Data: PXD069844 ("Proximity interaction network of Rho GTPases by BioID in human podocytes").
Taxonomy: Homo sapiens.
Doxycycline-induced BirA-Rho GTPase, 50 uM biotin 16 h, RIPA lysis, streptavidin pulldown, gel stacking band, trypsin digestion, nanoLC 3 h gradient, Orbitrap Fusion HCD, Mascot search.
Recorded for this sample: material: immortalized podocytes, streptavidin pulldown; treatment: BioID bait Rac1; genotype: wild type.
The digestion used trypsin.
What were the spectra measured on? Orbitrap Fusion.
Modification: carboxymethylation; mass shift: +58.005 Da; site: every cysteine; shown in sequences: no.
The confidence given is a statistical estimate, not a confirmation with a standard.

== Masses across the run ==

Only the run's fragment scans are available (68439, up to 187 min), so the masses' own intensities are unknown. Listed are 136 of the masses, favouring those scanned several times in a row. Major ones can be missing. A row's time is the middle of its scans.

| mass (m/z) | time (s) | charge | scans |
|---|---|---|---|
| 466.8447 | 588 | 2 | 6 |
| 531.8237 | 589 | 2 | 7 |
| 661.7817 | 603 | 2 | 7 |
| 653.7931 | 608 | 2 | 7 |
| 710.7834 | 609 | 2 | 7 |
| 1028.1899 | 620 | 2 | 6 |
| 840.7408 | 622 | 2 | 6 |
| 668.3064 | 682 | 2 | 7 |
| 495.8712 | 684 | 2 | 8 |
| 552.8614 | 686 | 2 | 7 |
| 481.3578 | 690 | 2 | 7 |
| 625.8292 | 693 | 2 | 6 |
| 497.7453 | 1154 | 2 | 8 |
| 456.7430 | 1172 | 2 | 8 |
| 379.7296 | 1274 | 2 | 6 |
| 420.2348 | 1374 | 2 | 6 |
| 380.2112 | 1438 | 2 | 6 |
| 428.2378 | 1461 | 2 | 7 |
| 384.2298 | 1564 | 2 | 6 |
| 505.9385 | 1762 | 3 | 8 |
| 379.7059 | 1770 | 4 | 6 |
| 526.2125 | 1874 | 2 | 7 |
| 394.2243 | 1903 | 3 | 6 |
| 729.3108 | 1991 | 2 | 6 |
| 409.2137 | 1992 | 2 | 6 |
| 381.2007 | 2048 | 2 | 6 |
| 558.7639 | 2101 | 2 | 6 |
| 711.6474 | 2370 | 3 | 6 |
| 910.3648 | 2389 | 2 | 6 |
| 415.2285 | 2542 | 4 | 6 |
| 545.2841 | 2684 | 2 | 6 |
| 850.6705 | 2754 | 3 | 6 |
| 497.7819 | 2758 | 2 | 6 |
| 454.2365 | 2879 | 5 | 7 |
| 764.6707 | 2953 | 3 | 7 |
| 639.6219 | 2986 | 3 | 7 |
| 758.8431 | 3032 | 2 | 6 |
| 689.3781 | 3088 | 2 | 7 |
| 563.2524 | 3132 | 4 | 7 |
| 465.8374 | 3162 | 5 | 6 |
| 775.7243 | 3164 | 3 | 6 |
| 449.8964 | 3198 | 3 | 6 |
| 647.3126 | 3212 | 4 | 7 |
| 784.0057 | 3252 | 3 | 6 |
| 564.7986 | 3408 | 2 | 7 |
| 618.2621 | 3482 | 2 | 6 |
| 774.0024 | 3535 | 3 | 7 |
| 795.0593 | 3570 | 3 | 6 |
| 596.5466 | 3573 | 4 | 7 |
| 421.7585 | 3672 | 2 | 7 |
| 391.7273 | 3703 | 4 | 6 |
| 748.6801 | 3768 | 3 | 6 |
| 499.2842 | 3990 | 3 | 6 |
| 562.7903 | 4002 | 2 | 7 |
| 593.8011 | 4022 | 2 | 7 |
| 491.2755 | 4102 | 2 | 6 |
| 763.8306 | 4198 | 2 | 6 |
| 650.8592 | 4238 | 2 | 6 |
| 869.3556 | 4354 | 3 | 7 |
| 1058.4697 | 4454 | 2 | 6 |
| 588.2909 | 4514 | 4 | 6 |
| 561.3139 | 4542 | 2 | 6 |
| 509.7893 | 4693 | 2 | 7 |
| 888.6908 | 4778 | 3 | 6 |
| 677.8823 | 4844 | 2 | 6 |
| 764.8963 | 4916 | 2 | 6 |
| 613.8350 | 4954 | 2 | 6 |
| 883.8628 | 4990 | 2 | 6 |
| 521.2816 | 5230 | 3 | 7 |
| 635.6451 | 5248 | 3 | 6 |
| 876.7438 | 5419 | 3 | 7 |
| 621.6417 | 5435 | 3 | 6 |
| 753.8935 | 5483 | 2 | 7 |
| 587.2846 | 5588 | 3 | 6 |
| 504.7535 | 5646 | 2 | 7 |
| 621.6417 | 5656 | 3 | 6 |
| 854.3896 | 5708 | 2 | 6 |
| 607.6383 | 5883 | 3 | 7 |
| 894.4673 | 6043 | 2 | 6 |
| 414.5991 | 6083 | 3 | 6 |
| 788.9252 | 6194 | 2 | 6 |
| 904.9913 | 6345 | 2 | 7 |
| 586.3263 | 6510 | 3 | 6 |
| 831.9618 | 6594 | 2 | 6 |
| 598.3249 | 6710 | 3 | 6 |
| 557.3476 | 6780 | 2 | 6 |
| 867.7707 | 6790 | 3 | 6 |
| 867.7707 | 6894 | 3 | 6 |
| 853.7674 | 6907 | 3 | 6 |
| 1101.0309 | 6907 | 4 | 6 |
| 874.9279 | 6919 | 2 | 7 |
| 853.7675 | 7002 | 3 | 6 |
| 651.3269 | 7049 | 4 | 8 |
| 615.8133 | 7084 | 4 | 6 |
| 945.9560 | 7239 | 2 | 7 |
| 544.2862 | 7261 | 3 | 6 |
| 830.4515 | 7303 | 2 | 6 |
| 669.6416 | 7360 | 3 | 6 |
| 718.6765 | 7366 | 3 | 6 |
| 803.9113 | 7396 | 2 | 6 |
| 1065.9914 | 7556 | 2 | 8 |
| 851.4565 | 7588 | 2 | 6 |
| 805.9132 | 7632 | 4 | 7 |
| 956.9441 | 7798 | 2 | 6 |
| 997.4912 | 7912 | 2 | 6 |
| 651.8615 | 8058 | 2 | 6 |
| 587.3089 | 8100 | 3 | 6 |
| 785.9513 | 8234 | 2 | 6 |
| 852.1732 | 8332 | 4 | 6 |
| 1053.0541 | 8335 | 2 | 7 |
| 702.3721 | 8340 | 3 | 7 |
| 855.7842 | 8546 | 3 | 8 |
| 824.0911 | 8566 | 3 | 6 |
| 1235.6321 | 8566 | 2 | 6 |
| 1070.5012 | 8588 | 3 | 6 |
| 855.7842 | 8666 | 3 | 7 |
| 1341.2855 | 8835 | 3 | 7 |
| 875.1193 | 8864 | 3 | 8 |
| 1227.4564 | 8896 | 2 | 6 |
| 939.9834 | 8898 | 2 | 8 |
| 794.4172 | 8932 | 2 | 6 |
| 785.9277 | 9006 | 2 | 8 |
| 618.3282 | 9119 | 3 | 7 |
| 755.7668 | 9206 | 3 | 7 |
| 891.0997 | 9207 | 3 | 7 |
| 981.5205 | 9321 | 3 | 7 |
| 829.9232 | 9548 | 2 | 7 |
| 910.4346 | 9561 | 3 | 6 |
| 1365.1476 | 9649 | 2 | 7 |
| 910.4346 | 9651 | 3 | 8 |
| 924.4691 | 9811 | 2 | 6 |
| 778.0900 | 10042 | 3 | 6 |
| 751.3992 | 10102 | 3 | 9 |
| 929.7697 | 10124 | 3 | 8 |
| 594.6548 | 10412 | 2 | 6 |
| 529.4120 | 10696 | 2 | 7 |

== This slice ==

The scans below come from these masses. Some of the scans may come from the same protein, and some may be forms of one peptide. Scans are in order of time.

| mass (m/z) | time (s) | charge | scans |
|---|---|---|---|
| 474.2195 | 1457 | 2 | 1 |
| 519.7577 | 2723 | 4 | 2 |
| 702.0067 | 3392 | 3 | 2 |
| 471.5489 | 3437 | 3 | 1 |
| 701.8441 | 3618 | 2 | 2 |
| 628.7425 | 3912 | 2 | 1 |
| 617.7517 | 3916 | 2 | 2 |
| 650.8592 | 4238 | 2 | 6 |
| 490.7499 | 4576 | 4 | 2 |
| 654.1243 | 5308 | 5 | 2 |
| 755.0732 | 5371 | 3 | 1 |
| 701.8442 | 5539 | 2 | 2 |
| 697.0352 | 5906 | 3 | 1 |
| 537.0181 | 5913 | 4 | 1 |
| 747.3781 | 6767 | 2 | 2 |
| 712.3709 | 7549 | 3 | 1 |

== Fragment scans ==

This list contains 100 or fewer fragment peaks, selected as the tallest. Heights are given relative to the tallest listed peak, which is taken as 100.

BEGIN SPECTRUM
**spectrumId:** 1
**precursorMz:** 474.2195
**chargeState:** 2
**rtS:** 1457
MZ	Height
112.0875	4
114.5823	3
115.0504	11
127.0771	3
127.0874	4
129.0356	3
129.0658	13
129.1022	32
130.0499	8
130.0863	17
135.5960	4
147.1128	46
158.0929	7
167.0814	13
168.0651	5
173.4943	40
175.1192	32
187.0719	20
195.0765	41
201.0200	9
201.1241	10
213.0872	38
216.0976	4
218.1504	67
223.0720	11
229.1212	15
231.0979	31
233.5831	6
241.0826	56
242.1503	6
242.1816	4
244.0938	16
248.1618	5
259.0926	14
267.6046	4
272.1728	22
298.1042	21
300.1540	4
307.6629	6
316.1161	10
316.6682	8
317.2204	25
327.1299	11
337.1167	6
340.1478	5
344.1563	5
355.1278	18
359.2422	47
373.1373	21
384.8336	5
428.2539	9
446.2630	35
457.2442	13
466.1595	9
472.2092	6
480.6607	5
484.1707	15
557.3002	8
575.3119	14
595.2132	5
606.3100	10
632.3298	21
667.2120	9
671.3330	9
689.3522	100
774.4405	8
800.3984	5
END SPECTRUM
Peaks accounted for:
y1	147.11
y2	218.15
y3	317.22
y4	446.26
y5	575.31
y6	632.33
y6++	316.67
y7	689.35
b2	259.09
b3	316.12
b4	373.14
y1-H2O	129.10
y1-NH3	130.09
y2-NH3	201.12
y4-H2O	428.25
y5-H2O	557.30
y6-H2O++	307.66
y7-H2O	671.33
b2-H2O	241.08
b3-H2O	298.10
b4-H2O	355.13
b5-H2O	484.17
a2	231.10
internal GG	115.05
internal EG	187.07
internal EV	229.12
internal EGG	244.09
Best candidate: EEGGEEVAK
Match confidence: 0.99
Protein: Band 4.1-like protein 3 (EPB41L3, Q9Y2J2)

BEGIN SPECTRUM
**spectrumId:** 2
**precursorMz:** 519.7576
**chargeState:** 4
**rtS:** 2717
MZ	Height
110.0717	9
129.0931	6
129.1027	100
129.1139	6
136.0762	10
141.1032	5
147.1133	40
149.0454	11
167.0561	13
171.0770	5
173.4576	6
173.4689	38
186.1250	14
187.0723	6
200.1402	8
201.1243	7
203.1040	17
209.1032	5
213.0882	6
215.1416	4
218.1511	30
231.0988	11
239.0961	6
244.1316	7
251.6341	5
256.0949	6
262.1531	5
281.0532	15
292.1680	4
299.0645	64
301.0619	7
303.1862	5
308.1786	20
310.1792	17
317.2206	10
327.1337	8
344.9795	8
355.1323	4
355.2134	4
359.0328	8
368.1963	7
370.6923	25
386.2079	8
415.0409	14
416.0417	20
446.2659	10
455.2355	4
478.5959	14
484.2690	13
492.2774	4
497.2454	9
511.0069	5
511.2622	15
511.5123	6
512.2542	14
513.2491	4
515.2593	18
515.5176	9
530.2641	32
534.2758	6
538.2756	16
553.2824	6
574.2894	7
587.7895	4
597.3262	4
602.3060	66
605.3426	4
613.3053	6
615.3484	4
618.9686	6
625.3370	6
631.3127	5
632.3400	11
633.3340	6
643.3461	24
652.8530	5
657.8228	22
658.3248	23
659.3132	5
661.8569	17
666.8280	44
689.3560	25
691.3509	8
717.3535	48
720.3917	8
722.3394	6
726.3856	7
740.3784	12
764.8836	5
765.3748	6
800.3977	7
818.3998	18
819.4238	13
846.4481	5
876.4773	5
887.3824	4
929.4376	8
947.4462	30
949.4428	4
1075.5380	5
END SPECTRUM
Compared with scan 1, the neutral mass is about 1128.58 Da heavier. The peaks in common include that scan's y1, y2, y3, y4, y6 and y7.
Peaks accounted for:
y1	147.11
y2	218.15
y3	317.22
y4	446.27
y6	632.34
y7	689.36
y8	818.40
y9	947.45
y10	1075.54
y10++	538.28
y12++	602.31
y13++	666.83
y14++	717.35
b2	186.13
b6	530.26
b7	643.35
y1-H2O	129.10
y2-H2O	200.14
y2-NH3	201.12
y9-H2O	929.44
y13-H2O++	657.82
y13-NH3++	658.32
y15-H2O++	764.88
y15-NH3++	765.37
y16-H2O++	800.40
b6-H2O	512.25
b7-H2O	625.34
b8-H2O	726.39
precursor-H2O++++	515.26
precursor-NH3++++	515.52
internal EGAK	386.21
Best candidate: GKEGSALTEGAKEEGGEEVAK
Match confidence: 0.99
Protein: Band 4.1-like protein 3 (EPB41L3, Q9Y2J2)

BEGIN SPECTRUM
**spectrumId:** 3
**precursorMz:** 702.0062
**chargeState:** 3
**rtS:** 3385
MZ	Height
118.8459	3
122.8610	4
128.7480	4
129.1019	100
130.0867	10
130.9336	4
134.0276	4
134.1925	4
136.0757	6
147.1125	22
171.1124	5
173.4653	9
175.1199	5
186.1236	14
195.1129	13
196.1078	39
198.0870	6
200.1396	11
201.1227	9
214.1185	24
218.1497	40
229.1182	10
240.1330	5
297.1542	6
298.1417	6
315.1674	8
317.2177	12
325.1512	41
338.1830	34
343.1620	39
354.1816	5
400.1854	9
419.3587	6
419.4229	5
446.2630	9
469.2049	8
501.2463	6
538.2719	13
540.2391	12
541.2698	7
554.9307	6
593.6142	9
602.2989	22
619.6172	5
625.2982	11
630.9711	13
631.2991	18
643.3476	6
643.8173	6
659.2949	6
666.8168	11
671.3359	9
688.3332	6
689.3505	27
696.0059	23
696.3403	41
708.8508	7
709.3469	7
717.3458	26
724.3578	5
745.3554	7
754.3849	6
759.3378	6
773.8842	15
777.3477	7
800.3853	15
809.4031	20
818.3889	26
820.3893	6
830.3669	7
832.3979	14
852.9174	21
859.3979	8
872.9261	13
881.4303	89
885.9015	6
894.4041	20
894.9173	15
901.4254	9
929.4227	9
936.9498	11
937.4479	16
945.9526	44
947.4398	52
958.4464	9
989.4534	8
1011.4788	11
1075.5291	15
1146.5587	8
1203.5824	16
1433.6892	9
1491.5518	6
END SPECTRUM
Against scan 2, the neutral mass is about 28.00 Da heavier. The peaks in common include scan 2's y7, y8, y9, y10, y10++, y12++, y13++ and y14++. Moved by the same mass: that scan's b2 to 214.12, b7 to 671.34.
Peaks accounted for:
y1	147.11
y2	218.15
y3	317.22
y4	446.26
y7	689.35
y8	818.39
y9	947.44
y10	1075.53
y10++	538.27
y11	1146.56
y12	1203.58
y12++	602.30
y13++	666.82
y14	1433.69
y14++	717.35
y15++	773.88
y16++	809.40
y17++	852.92
y18++	881.43
y19++	945.95
y19+++	630.97
b2	214.12
b3	343.16
b4	400.19
b7	671.34
b9	901.43
b10	958.45
b13++	643.82
b18++	894.40
y1-H2O	129.10
y1-NH3	130.09
y2-H2O	200.14
y2-NH3	201.12
y8-H2O	800.39
y9-H2O	929.42
y18-NH3++	872.93
y19-H2O++	936.95
y19-NH3++	937.45
b2-H2O	196.11
b3-H2O	325.15
b5-H2O	469.20
b6-H2O	540.24
b8-H2O	754.38
b11-H2O	1011.48
b18-NH3++	885.90
a2	186.12
a3	315.17
precursor-H2O+++	696.01
precursor-NH3+++	696.34
internal VA	171.11
internal EV	229.12
Best candidate: [Formyl]-GKEGSALTEGAKEEGGEEVAK
Match confidence: 0.90
Protein: Band 4.1-like protein 3 (EPB41L3, Q9Y2J2)

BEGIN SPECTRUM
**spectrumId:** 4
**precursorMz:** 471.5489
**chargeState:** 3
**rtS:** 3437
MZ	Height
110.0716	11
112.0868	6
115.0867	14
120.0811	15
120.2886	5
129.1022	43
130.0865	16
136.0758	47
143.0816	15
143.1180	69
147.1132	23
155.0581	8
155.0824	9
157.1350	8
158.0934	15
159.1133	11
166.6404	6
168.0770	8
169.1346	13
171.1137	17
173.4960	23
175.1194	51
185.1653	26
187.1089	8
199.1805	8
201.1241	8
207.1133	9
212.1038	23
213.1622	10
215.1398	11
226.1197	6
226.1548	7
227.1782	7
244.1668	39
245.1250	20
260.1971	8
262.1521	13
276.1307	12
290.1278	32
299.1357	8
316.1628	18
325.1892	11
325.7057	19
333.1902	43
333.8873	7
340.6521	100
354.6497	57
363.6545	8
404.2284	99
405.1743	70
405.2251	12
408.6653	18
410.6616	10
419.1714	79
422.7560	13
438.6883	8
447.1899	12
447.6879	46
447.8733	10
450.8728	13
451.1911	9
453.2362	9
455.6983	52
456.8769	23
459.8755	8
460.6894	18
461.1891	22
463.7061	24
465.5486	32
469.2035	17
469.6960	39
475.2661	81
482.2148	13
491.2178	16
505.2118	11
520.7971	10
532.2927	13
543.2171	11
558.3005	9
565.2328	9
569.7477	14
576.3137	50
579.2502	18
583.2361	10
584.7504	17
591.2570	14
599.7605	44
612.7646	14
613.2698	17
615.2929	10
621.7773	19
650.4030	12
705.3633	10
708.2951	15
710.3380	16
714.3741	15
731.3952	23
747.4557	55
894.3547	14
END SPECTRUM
Peaks accounted for:
y1	175.12
y2	262.15
y3	333.19
y4	404.23
y5	475.27
y6	576.31
y7	705.36
y10++	565.23
y11++	621.78
y12+++	447.87
b2	171.11
b4	451.19
b5	579.25
b6	708.30
y1-NH3	158.09
y2-NH3	245.13
y3-NH3	316.16
y6-H2O	558.30
y11-H2O++	612.76
a2	143.12
precursor-H2O+++	465.55
immonium R-NH3	112.09
y11-H2O++ iso1	613.27
Best candidate: AVLEQEETAAASR, carrying a calcium ion in place of two protons (+37.947 Da) at an undetermined site
Match confidence: 0.90
Protein: Band 4.1-like protein 3 (EPB41L3, Q9Y2J2)

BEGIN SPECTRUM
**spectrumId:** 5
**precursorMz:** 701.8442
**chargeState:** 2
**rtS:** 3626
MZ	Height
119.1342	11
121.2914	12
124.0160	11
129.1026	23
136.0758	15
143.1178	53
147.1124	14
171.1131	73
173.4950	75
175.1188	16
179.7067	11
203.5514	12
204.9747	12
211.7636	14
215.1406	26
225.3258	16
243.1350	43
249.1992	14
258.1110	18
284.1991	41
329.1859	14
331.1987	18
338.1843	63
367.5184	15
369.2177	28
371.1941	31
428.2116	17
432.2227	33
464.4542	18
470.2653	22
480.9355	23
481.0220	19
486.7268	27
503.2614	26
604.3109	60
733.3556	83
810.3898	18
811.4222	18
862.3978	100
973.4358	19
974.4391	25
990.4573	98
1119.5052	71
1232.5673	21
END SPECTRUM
Peaks accounted for:
y1	175.12
y4	432.22
y5	503.26
y6	604.31
y7	733.36
y8	862.40
y9	990.46
y10	1119.51
y11	1232.57
b2	171.11
b3	284.20
y9-NH3	973.44
y9-H2O++	486.73
a2	143.12
internal LE-CO	215.14
internal LE	243.14
internal EQ	258.11
internal LEQ	371.19
internal VLEQ	470.27
Best candidate: AVLEQEETAAAS[Formyl]R
Match confidence: 0.85
Protein: Band 4.1-like protein 3 (EPB41L3, Q9Y2J2)

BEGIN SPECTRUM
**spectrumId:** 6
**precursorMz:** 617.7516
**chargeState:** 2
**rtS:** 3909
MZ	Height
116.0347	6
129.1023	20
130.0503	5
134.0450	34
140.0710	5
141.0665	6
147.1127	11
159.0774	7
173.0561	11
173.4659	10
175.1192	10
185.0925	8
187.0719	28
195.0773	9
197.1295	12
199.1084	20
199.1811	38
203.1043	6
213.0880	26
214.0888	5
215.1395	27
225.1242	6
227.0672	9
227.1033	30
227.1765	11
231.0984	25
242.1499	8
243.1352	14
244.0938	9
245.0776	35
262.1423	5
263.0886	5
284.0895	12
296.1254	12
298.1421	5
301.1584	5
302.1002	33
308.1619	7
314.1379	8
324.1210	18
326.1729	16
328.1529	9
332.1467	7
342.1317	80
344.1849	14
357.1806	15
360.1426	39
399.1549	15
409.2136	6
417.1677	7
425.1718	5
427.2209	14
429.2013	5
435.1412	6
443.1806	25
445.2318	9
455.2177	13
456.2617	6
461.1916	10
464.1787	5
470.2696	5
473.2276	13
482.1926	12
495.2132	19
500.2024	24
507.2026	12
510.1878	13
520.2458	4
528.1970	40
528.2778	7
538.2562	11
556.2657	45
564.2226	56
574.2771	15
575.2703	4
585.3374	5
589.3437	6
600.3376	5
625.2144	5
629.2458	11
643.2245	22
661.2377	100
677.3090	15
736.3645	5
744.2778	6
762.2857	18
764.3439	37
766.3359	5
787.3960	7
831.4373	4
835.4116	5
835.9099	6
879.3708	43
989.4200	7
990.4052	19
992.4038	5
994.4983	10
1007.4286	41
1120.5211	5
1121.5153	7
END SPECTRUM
Peaks accounted for:
y1	134.05
y2	263.09
y4	435.14
y6	661.24
y7	762.29
b2	231.10
b3	360.14
b4	473.23
b5	574.28
y1-H2O	116.03
y2-H2O	245.08
y3-H2O	302.10
y6-H2O	643.22
y7-H2O	744.28
b2-H2O	213.09
b3-H2O	342.13
b4-H2O	455.22
b5-H2O	556.27
a2	203.10
a3	332.15
a4	445.23
internal TEI-H2O	326.17
internal TPE	328.15
internal TEI	344.18
internal PEDG	399.15
internal TPED	443.18
internal PEDGE	528.20
b2-H2O iso1	214.09
Best candidate: ETEITPEDGED
Match confidence: 0.99
Protein: Band 4.1-like protein 3 (EPB41L3, Q9Y2J2)

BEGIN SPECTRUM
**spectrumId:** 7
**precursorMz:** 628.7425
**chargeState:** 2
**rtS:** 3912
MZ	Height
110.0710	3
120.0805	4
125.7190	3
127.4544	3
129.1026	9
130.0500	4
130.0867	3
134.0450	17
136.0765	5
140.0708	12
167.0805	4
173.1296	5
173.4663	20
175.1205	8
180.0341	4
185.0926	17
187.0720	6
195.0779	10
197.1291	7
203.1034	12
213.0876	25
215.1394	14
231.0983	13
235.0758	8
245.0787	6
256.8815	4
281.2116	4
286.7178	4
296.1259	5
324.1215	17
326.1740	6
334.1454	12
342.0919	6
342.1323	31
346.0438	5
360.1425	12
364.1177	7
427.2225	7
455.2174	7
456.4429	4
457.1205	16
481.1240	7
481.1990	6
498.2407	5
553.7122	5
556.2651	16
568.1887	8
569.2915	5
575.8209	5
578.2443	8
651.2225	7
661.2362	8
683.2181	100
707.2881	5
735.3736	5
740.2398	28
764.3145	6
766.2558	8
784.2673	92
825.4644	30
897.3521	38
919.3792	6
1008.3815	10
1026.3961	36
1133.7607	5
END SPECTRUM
Against scan 6, the neutral mass is about 21.98 Da heavier. Shared peaks include scan 6's b2, b3 and y1. Shifted by that mass: scan 6's y4 to 457.12, y6 to 683.22, y7 to 784.27.
Peaks accounted for:
y1	134.05
y3	342.09
y4	457.12
y6	683.22
y7	784.27
y8	897.35
y9	1026.40
b2	231.10
b3	360.14
y7-H2O	766.26
y9-H2O	1008.38
b2-H2O	213.09
b3-H2O	342.13
b4-H2O	455.22
b5-H2O	556.27
a2	203.10
internal IT-H2O	197.13
internal IT	215.14
internal ED	245.08
Best candidate: ETEITPEDGED, carrying a sodium ion in place of a proton (+21.982 Da) at an undetermined site
Match confidence: 0.90
Protein: Band 4.1-like protein 3 (EPB41L3, Q9Y2J2)

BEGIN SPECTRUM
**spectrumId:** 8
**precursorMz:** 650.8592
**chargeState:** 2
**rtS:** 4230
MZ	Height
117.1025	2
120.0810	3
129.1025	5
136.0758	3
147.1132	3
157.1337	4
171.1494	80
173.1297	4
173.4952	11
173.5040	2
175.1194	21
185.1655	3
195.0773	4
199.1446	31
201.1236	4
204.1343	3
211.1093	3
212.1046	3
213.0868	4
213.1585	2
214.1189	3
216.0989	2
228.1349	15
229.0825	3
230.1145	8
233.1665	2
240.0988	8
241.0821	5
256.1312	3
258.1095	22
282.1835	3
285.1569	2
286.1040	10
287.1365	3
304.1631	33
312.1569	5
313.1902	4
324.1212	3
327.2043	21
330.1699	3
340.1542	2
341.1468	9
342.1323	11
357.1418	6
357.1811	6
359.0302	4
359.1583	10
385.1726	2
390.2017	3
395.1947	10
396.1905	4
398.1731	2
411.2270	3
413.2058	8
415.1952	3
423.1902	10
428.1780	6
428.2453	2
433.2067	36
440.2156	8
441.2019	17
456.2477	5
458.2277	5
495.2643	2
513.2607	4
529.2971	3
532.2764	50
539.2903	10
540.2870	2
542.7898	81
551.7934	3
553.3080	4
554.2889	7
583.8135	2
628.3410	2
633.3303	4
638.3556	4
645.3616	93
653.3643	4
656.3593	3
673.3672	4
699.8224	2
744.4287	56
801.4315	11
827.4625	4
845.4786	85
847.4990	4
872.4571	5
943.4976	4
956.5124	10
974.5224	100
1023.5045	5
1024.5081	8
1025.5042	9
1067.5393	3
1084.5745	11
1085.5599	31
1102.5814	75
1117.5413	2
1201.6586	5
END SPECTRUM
Peaks accounted for:
y1	175.12
y2	304.16
y3	433.21
y4	532.28
y5	645.36
y6	744.43
y7	845.48
y8	974.52
y9	1102.58
y9++	551.79
y10	1201.66
b2	199.14
b3	327.20
b4	456.25
b6	656.36
y2-NH3	287.14
y3-H2O	415.20
y5-NH3	628.34
y7-H2O	827.46
y8-H2O	956.51
y9-H2O	1084.57
y9-NH3	1085.56
y9-H2O++	542.79
b5-H2O	539.29
b6-H2O	638.36
a2	171.15
internal TV-CO	173.13
internal TV	201.12
internal VQ	228.13
internal QE-CO	230.11
internal QE-H2O	240.10
internal QE	258.11
internal ETV-H2O	312.16
internal ETV	330.17
internal QET-H2O	341.15
internal VQE	357.18
internal QET	359.16
internal VQET	458.23
Best candidate: VVQETVLVEER
Match confidence: 0.99
Protein: Band 4.1-like protein 3 (EPB41L3, Q9Y2J2)

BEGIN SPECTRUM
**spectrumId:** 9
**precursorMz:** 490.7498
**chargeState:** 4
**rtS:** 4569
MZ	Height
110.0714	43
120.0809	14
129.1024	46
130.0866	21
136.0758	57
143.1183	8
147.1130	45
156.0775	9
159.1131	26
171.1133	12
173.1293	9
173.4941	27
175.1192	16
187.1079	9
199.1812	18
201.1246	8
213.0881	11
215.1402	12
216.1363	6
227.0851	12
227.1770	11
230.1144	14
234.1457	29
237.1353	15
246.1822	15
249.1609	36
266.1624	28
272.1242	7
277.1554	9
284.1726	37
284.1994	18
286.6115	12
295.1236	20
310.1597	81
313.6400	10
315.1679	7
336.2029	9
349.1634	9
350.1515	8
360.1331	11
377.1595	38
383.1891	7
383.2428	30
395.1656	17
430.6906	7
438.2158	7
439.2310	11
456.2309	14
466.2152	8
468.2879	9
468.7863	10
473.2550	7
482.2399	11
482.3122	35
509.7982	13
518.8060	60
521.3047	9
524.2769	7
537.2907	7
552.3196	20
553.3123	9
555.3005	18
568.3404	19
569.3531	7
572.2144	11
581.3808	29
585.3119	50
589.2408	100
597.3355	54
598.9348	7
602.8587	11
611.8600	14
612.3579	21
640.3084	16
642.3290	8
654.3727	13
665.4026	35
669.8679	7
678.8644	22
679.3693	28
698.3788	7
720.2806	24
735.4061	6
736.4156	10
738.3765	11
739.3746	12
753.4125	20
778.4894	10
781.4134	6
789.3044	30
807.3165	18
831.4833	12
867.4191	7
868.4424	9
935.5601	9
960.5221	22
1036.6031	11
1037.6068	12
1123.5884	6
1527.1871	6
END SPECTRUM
Peaks accounted for:
y1	147.11
y2	284.17
y3	383.24
y4	482.31
y5	581.38
y6	935.56
y7	1036.60
y7++	518.81
y8++	568.34
y9++	611.86
b3	395.17
y1-H2O	129.10
y1-NH3	130.09
y2-H2O	266.16
y7-H2O++	509.80
b3-H2O	377.16
b5-H2O	589.24
b5-H2O++	295.12
b6-H2O	720.28
b7-H2O	807.32
a2	230.11
internal VVH	336.20
internal VTK[Biotin]-H2O	537.29
internal VTK[Biotin]	555.30
internal SVTK[Biotin]	642.33
internal VTK[Biotin]V	654.37
immonium H	110.07
y9++ iso1	612.36
y7 iso1	1037.61
Best candidate: EQHPDMSVTK[Biotin]VVVHK
Match confidence: 0.90
Protein: Band 4.1-like protein 3 (EPB41L3, Q9Y2J2)

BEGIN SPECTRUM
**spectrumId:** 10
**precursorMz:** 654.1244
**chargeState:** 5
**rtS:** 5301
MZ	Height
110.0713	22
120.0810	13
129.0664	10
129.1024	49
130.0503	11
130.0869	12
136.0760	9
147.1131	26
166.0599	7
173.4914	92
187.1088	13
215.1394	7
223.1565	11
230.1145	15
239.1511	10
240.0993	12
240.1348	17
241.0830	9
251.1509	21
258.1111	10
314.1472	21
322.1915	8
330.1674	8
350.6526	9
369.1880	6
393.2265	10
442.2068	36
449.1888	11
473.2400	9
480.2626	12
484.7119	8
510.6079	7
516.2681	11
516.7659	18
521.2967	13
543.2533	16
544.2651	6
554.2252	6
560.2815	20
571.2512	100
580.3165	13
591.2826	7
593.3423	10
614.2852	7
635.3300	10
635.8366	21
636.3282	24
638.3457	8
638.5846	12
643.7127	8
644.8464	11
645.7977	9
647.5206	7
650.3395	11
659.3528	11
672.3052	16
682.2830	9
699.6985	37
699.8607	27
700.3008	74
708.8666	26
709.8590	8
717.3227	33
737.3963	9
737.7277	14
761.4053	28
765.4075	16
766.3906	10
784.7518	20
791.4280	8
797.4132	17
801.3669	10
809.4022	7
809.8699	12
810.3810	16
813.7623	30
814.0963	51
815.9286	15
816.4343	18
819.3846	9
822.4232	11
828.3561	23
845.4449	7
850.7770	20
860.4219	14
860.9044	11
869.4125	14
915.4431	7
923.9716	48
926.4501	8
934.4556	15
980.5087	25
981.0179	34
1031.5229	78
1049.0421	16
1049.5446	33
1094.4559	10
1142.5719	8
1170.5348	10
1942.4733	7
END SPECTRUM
Peaks accounted for:
y1	147.11
y5	521.30
y6	650.34
y7	797.41
y9	1031.52
y9++	516.27
y10++	580.32
y12++	708.87
y13++	765.41
y13+++	510.61
y14++	815.93
y16++	923.97
y17++	980.51
y18++	1049.04
y18+++	699.70
y19+++	737.40
y21+++	784.75
y22+++	813.76
b2	314.15
b3	442.21
b4	571.25
b5	700.30
b5++	350.65
b6	828.36
b10	1170.53
b15++	869.41
y1-H2O	129.10
y1-NH3	130.09
y11-H2O++	635.33
y11-NH3++	635.84
y12-H2O++	699.86
b4-NH3	554.23
b5-H2O	682.28
b7-H2O++	449.19
b8-H2O++	484.71
b11-NH3++	645.80
b14-NH3++	810.38
b15-NH3++	860.90
a1	130.05
a4	543.25
a5	672.31
internal TL	215.14
internal IH-CO	223.16
internal SAA	230.11
internal QE-H2O	240.10
internal IH	251.15
internal QE	258.11
internal AIH	322.19
internal ISE	330.17
internal AAIH	393.23
immonium H	110.07
immonium F	120.08
y19+++ iso1	737.73
y22+++ iso1	814.10
y14++ iso1	816.43
y17++ iso1	981.02
y18++ iso1	1049.54
Best candidate: [Formyl]-ERQEEQSAAIHISETLEQKPHFESSTVK
Match confidence: 0.90
Protein: Band 4.1-like protein 3 (EPB41L3, Q9Y2J2)

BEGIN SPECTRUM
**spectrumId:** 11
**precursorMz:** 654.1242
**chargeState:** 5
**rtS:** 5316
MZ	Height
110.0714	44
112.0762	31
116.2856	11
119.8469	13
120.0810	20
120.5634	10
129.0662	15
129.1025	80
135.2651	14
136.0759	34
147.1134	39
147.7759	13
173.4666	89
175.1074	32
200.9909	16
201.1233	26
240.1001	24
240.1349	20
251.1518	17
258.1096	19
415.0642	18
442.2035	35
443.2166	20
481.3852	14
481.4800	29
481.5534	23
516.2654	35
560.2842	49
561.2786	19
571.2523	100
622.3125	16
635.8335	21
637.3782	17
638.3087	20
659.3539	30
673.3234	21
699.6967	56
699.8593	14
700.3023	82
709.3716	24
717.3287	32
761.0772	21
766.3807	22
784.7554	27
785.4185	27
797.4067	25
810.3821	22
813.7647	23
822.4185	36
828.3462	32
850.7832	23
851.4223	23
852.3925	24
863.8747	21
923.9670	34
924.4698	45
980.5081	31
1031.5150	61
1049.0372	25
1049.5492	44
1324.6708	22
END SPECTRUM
Peaks accounted for:
y1	147.11
y7	797.41
y9	1031.52
y9++	516.27
y16++	923.97
y17++	980.51
y18++	1049.04
y18+++	699.70
y20+++	761.08
y21+++	784.76
y22+++	813.76
b3	442.20
b4	571.25
b5	700.30
b6	828.35
y1-H2O	129.10
y11-NH3++	635.83
y12-H2O++	699.86
b14-NH3++	810.38
internal IS	201.12
internal QE-H2O	240.10
internal IH	251.15
internal QE	258.11
immonium H	110.07
immonium F	120.08
y16++ iso1	924.47
Best candidate: [Formyl]-ERQEEQSAAIHISETLEQKPHFESSTVK
Match confidence: 0.30
Protein: Band 4.1-like protein 3 (EPB41L3, Q9Y2J2), if the peptide is right

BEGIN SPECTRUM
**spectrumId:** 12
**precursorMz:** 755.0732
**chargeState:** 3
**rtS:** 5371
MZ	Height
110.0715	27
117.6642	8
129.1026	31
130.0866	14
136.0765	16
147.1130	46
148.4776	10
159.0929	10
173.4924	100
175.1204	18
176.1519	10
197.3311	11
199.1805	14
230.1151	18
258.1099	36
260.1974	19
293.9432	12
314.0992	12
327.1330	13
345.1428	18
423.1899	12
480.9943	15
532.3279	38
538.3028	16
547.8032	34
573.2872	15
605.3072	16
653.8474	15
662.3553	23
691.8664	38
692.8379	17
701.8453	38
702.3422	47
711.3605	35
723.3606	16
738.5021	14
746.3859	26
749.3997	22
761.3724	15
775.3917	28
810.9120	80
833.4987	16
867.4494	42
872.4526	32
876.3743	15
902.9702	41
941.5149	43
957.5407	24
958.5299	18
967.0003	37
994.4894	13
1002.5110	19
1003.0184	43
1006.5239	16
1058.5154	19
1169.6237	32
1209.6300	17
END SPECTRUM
Peaks accounted for:
y1	147.11
y2	260.20
y9	957.54
y10++	547.80
y11	1209.63
y11++	605.31
b9	941.51
b11	1169.62
b12++	653.85
b13++	711.36
b14++	775.39
b15++	810.91
b16++	867.45
b17++	902.97
b18++	967.00
b19++	1002.51
y1-H2O	129.10
y1-NH3	130.09
y14-NH3++	746.39
b13-H2O++	702.34
precursor-NH3+++	749.40
internal TGDA	345.14
immonium H	110.07
b19++ iso1	1003.02
Best candidate: RIVITGDADIDHDQALAQAIK
Match confidence: 0.99
Protein: Band 4.1-like protein 3 (EPB41L3, Q9Y2J2)

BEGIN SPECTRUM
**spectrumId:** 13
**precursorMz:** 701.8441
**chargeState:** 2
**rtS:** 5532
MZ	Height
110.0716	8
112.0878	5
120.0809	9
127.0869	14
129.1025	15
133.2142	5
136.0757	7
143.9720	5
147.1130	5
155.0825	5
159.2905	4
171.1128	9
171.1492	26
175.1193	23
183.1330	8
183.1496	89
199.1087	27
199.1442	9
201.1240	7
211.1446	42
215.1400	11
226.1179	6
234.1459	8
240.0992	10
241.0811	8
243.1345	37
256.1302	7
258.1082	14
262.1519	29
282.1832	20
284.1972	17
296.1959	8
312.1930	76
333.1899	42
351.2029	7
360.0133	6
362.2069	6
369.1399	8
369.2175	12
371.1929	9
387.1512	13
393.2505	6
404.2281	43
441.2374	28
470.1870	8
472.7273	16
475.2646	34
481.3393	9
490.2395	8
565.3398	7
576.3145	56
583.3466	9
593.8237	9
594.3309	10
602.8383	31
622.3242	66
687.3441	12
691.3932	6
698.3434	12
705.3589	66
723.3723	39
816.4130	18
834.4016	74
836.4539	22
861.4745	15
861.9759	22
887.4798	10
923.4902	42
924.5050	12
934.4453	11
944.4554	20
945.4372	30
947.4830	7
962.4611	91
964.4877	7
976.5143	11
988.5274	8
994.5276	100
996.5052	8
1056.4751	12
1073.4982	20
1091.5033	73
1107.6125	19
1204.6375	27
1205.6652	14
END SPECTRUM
Relative to scan 4, this peptide measures about 9.95 Da lighter. Recurring here: scan 4's y1, y2, y3, y4, y5, y6 and y7. Moved by the same mass: scan 4's b4 to 441.24, b6 to 698.34.
Peaks accounted for:
y1	175.12
y2	262.15
y3	333.19
y4	404.23
y5	475.26
y6	576.31
y7	705.36
y8	834.40
y9	962.46
y10	1091.50
b2	199.11
b3	312.19
b4	441.24
b6	698.34
y7-H2O	687.34
y9-H2O	944.46
y9-NH3	945.44
y9-H2O++	472.73
y10-H2O	1073.50
a2	171.11
a3	284.20
internal LE-CO	215.14
internal EQ-H2O	240.10
internal LE	243.13
internal EQ	258.11
internal EQE-H2O	369.14
internal LEQ	371.19
internal EQE	387.15
immonium R-NH3	112.09
Best candidate: [Formyl]-AVLEQEETAAASR
Match confidence: 0.90
Protein: Band 4.1-like protein 3 (EPB41L3, Q9Y2J2)

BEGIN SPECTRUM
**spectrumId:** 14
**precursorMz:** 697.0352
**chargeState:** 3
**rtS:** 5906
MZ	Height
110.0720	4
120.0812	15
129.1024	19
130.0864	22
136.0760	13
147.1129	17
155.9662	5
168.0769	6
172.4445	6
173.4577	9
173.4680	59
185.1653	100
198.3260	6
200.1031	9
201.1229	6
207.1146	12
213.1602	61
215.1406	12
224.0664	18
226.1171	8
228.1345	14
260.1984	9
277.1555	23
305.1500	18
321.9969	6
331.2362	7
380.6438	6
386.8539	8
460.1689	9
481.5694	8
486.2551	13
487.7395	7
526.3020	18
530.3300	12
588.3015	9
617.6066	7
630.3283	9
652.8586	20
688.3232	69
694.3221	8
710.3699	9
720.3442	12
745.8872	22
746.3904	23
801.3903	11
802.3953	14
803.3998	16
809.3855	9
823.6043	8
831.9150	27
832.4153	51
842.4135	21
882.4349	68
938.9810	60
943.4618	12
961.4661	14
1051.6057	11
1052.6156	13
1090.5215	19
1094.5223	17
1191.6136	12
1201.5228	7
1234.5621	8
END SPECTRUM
Peaks accounted for:
y1	147.11
y2	260.20
y3	331.24
y5	530.33
y11	1191.61
y12++	652.86
y13++	710.37
y14++	745.89
y15++	803.40
y16++	831.92
y17++	882.43
y18++	938.98
b2	213.16
b13++	688.32
y1-H2O	129.10
y1-NH3	130.09
a2	185.17
internal QA	200.10
internal IT	215.14
immonium H	110.07
y14++ iso1	746.39
y16++ iso1	832.42
Best candidate: IVITGDADID[Dehydrated]HDQALAQAIK
Match confidence: 0.40
Other candidates: IVITGDADIDHD[Dehydrated]QALAQAIK, 0.40
Protein: Band 4.1-like protein 3 (EPB41L3, Q9Y2J2)

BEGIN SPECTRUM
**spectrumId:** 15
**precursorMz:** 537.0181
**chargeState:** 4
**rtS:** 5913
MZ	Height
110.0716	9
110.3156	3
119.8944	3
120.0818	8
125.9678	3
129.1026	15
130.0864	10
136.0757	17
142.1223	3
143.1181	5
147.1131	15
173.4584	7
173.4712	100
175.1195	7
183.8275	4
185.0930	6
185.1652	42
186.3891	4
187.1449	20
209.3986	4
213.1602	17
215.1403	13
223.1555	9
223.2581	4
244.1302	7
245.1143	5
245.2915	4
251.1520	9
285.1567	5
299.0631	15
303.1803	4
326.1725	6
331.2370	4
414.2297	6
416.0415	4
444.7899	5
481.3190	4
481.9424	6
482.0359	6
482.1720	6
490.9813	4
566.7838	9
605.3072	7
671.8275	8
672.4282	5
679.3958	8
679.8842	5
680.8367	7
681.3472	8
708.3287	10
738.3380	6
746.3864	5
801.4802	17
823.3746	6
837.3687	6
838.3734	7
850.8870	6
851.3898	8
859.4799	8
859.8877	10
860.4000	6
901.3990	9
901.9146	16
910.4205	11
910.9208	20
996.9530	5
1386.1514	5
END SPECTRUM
Peaks accounted for:
y1	147.11
y3	331.24
y10++	566.78
y12++	680.84
y13++	738.34
y16++	859.89
y17++	910.42
b2	213.16
y1-H2O	129.10
y1-NH3	130.09
y12-H2O++	671.83
y16-H2O++	850.89
y16-NH3++	851.39
y17-H2O++	901.40
y17-NH3++	901.91
a2	185.17
immonium H	110.07
y17++ iso1	910.92
Best candidate: IVITGDADIDHDQALAQAIK with a calcium ion in place of two protons (+37.947 Da) (unlocalised)
Match confidence: 0.40
Protein: Band 4.1-like protein 3 (EPB41L3, Q9Y2J2), if the peptide is right

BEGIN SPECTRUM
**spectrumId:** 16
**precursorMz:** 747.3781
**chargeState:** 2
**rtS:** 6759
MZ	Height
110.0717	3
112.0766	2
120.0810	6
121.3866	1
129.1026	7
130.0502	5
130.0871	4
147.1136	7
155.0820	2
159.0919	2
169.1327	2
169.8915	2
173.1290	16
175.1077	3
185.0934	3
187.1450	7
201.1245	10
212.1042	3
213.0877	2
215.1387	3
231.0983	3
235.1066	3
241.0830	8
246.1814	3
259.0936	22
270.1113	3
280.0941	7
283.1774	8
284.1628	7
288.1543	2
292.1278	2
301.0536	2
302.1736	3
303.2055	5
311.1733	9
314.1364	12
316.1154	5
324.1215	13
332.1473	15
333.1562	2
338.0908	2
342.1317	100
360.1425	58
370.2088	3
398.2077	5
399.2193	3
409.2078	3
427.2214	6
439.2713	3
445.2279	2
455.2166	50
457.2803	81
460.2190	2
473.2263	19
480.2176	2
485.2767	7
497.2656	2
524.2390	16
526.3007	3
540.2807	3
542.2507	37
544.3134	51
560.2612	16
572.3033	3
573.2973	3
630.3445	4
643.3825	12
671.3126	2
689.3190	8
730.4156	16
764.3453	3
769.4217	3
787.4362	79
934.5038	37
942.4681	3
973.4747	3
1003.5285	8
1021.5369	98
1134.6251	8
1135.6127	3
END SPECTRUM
Peaks accounted for:
y1	147.11
y2	246.18
y3	303.21
y5	457.28
y6	544.31
y7	643.38
y8	730.42
y9	787.44
y10	934.50
y11	1021.54
y12	1134.63
b1	130.05
b2	259.09
b3	360.14
b4	473.23
b5	560.26
b7	764.35
y1-H2O	129.10
y1-NH3	130.09
y6-H2O	526.30
y9-H2O	769.42
y11-H2O	1003.53
b2-H2O	241.08
b3-H2O	342.13
b4-H2O	455.22
b5-H2O	542.25
b6-H2O	689.32
a2	231.10
a3	332.15
internal PG	155.08
internal IS-CO	173.13
internal SP	185.09
internal TI-CO	187.15
internal IS	201.12
internal PGG	212.10
internal TI	215.14
internal VSP	284.16
internal TIS	302.17
internal PGGV	311.17
immonium F	120.08
Best candidate: [Formyl]-TETISFGSVSPGGVK
Match confidence: 0.90
Protein: Band 4.1-like protein 3 (EPB41L3, Q9Y2J2)

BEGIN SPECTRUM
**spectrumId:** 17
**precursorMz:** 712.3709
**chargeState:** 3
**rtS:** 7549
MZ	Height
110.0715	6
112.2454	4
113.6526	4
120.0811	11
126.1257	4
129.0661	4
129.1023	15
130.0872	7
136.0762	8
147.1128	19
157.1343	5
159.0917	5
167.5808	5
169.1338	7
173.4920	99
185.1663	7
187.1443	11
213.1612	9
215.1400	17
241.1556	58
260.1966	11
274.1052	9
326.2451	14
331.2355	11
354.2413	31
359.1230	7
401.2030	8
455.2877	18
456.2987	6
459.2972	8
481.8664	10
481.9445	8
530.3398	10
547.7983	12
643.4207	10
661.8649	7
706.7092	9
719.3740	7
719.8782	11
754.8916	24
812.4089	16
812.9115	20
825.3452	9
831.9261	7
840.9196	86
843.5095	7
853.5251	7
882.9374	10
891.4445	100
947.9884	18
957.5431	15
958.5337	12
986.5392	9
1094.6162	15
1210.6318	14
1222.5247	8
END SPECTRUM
Compared with scan 12, the neutral mass is about 128.11 Da lighter. Recurring here: scan 12's y1, y2, y9 and y10++.
Peaks accounted for:
y1	147.11
y2	260.20
y3	331.24
y4	459.30
y5	530.34
y6	643.42
y9	957.54
y10	1094.62
y10++	547.80
y12++	661.86
y13++	719.37
y14++	754.89
y15++	812.41
y16++	840.92
y17++	891.44
y18++	947.99
b2	241.16
b3	354.24
b4	455.29
y1-H2O	129.10
y1-NH3	130.09
y16-H2O++	831.93
y17-NH3++	882.94
a2	213.16
a3	326.25
precursor-NH3+++	706.71
internal IT-CO	187.14
internal IT	215.14
internal TGD	274.11
internal GDAD	359.12
immonium H	110.07
y13++ iso1	719.88
y15++ iso1	812.91
Best candidate: [Formyl]-IVITGDADIDHDQALAQAIK
Match confidence: 0.85
Protein: Band 4.1-like protein 3 (EPB41L3, Q9Y2J2)

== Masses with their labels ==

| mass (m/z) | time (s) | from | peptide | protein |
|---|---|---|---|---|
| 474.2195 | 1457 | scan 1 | EEGGEEVAK | EPB41L3 |
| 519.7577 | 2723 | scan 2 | GKEGSALTEGAKEEGGEEVAK | EPB41L3 |
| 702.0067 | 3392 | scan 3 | [Formyl]-GKEGSALTEGAKEEGGEEVAK | EPB41L3 |
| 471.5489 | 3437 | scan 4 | AVLEQEETAAASR, carrying a calcium ion in place of two protons (+37.947 Da) at an undetermined site | EPB41L3 |
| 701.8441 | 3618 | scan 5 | AVLEQEETAAAS[Formyl]R | EPB41L3 |
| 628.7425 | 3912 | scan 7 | ETEITPEDGED with a sodium ion in place of a proton (+21.982 Da); the site is not settled | EPB41L3 |
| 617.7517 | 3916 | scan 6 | ETEITPEDGED | EPB41L3 |
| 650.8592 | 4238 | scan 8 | VVQETVLVEER | EPB41L3 |
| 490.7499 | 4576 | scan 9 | EQHPDMSVTK[Biotin]VVVHK | EPB41L3 |
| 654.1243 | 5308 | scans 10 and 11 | [Formyl]-ERQEEQSAAIHISETLEQKPHFESSTVK | EPB41L3 |
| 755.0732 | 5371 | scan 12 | RIVITGDADIDHDQALAQAIK | EPB41L3 |
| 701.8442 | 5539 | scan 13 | [Formyl]-AVLEQEETAAASR | EPB41L3 |
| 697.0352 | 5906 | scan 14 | IVITGDADID[Dehydrated]HDQALAQAIK (site uncertain) | EPB41L3 |
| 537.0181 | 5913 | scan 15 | IVITGDADIDHDQALAQAIK plus a calcium ion in place of two protons (+37.947 Da), site not determined (only a guess) | EPB41L3, if the peptide is right |
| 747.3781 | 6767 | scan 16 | [Formyl]-TETISFGSVSPGGVK | EPB41L3 |
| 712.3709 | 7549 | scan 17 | [Formyl]-IVITGDADIDHDQALAQAIK | EPB41L3 |

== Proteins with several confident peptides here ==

- Scans 1, 2, 3, 4, 5, 6, 7, 8, 9, 10, 12, 13, 14, 16 and 17: 10 peptides of Band 4.1-like protein 3 (EPB41L3, Q9Y2J2). These scans cover residues 851-861, 891-967, 1038-1058 and 1062-1087 of its 1087 residues. Scans 11 and 15 may belong here too.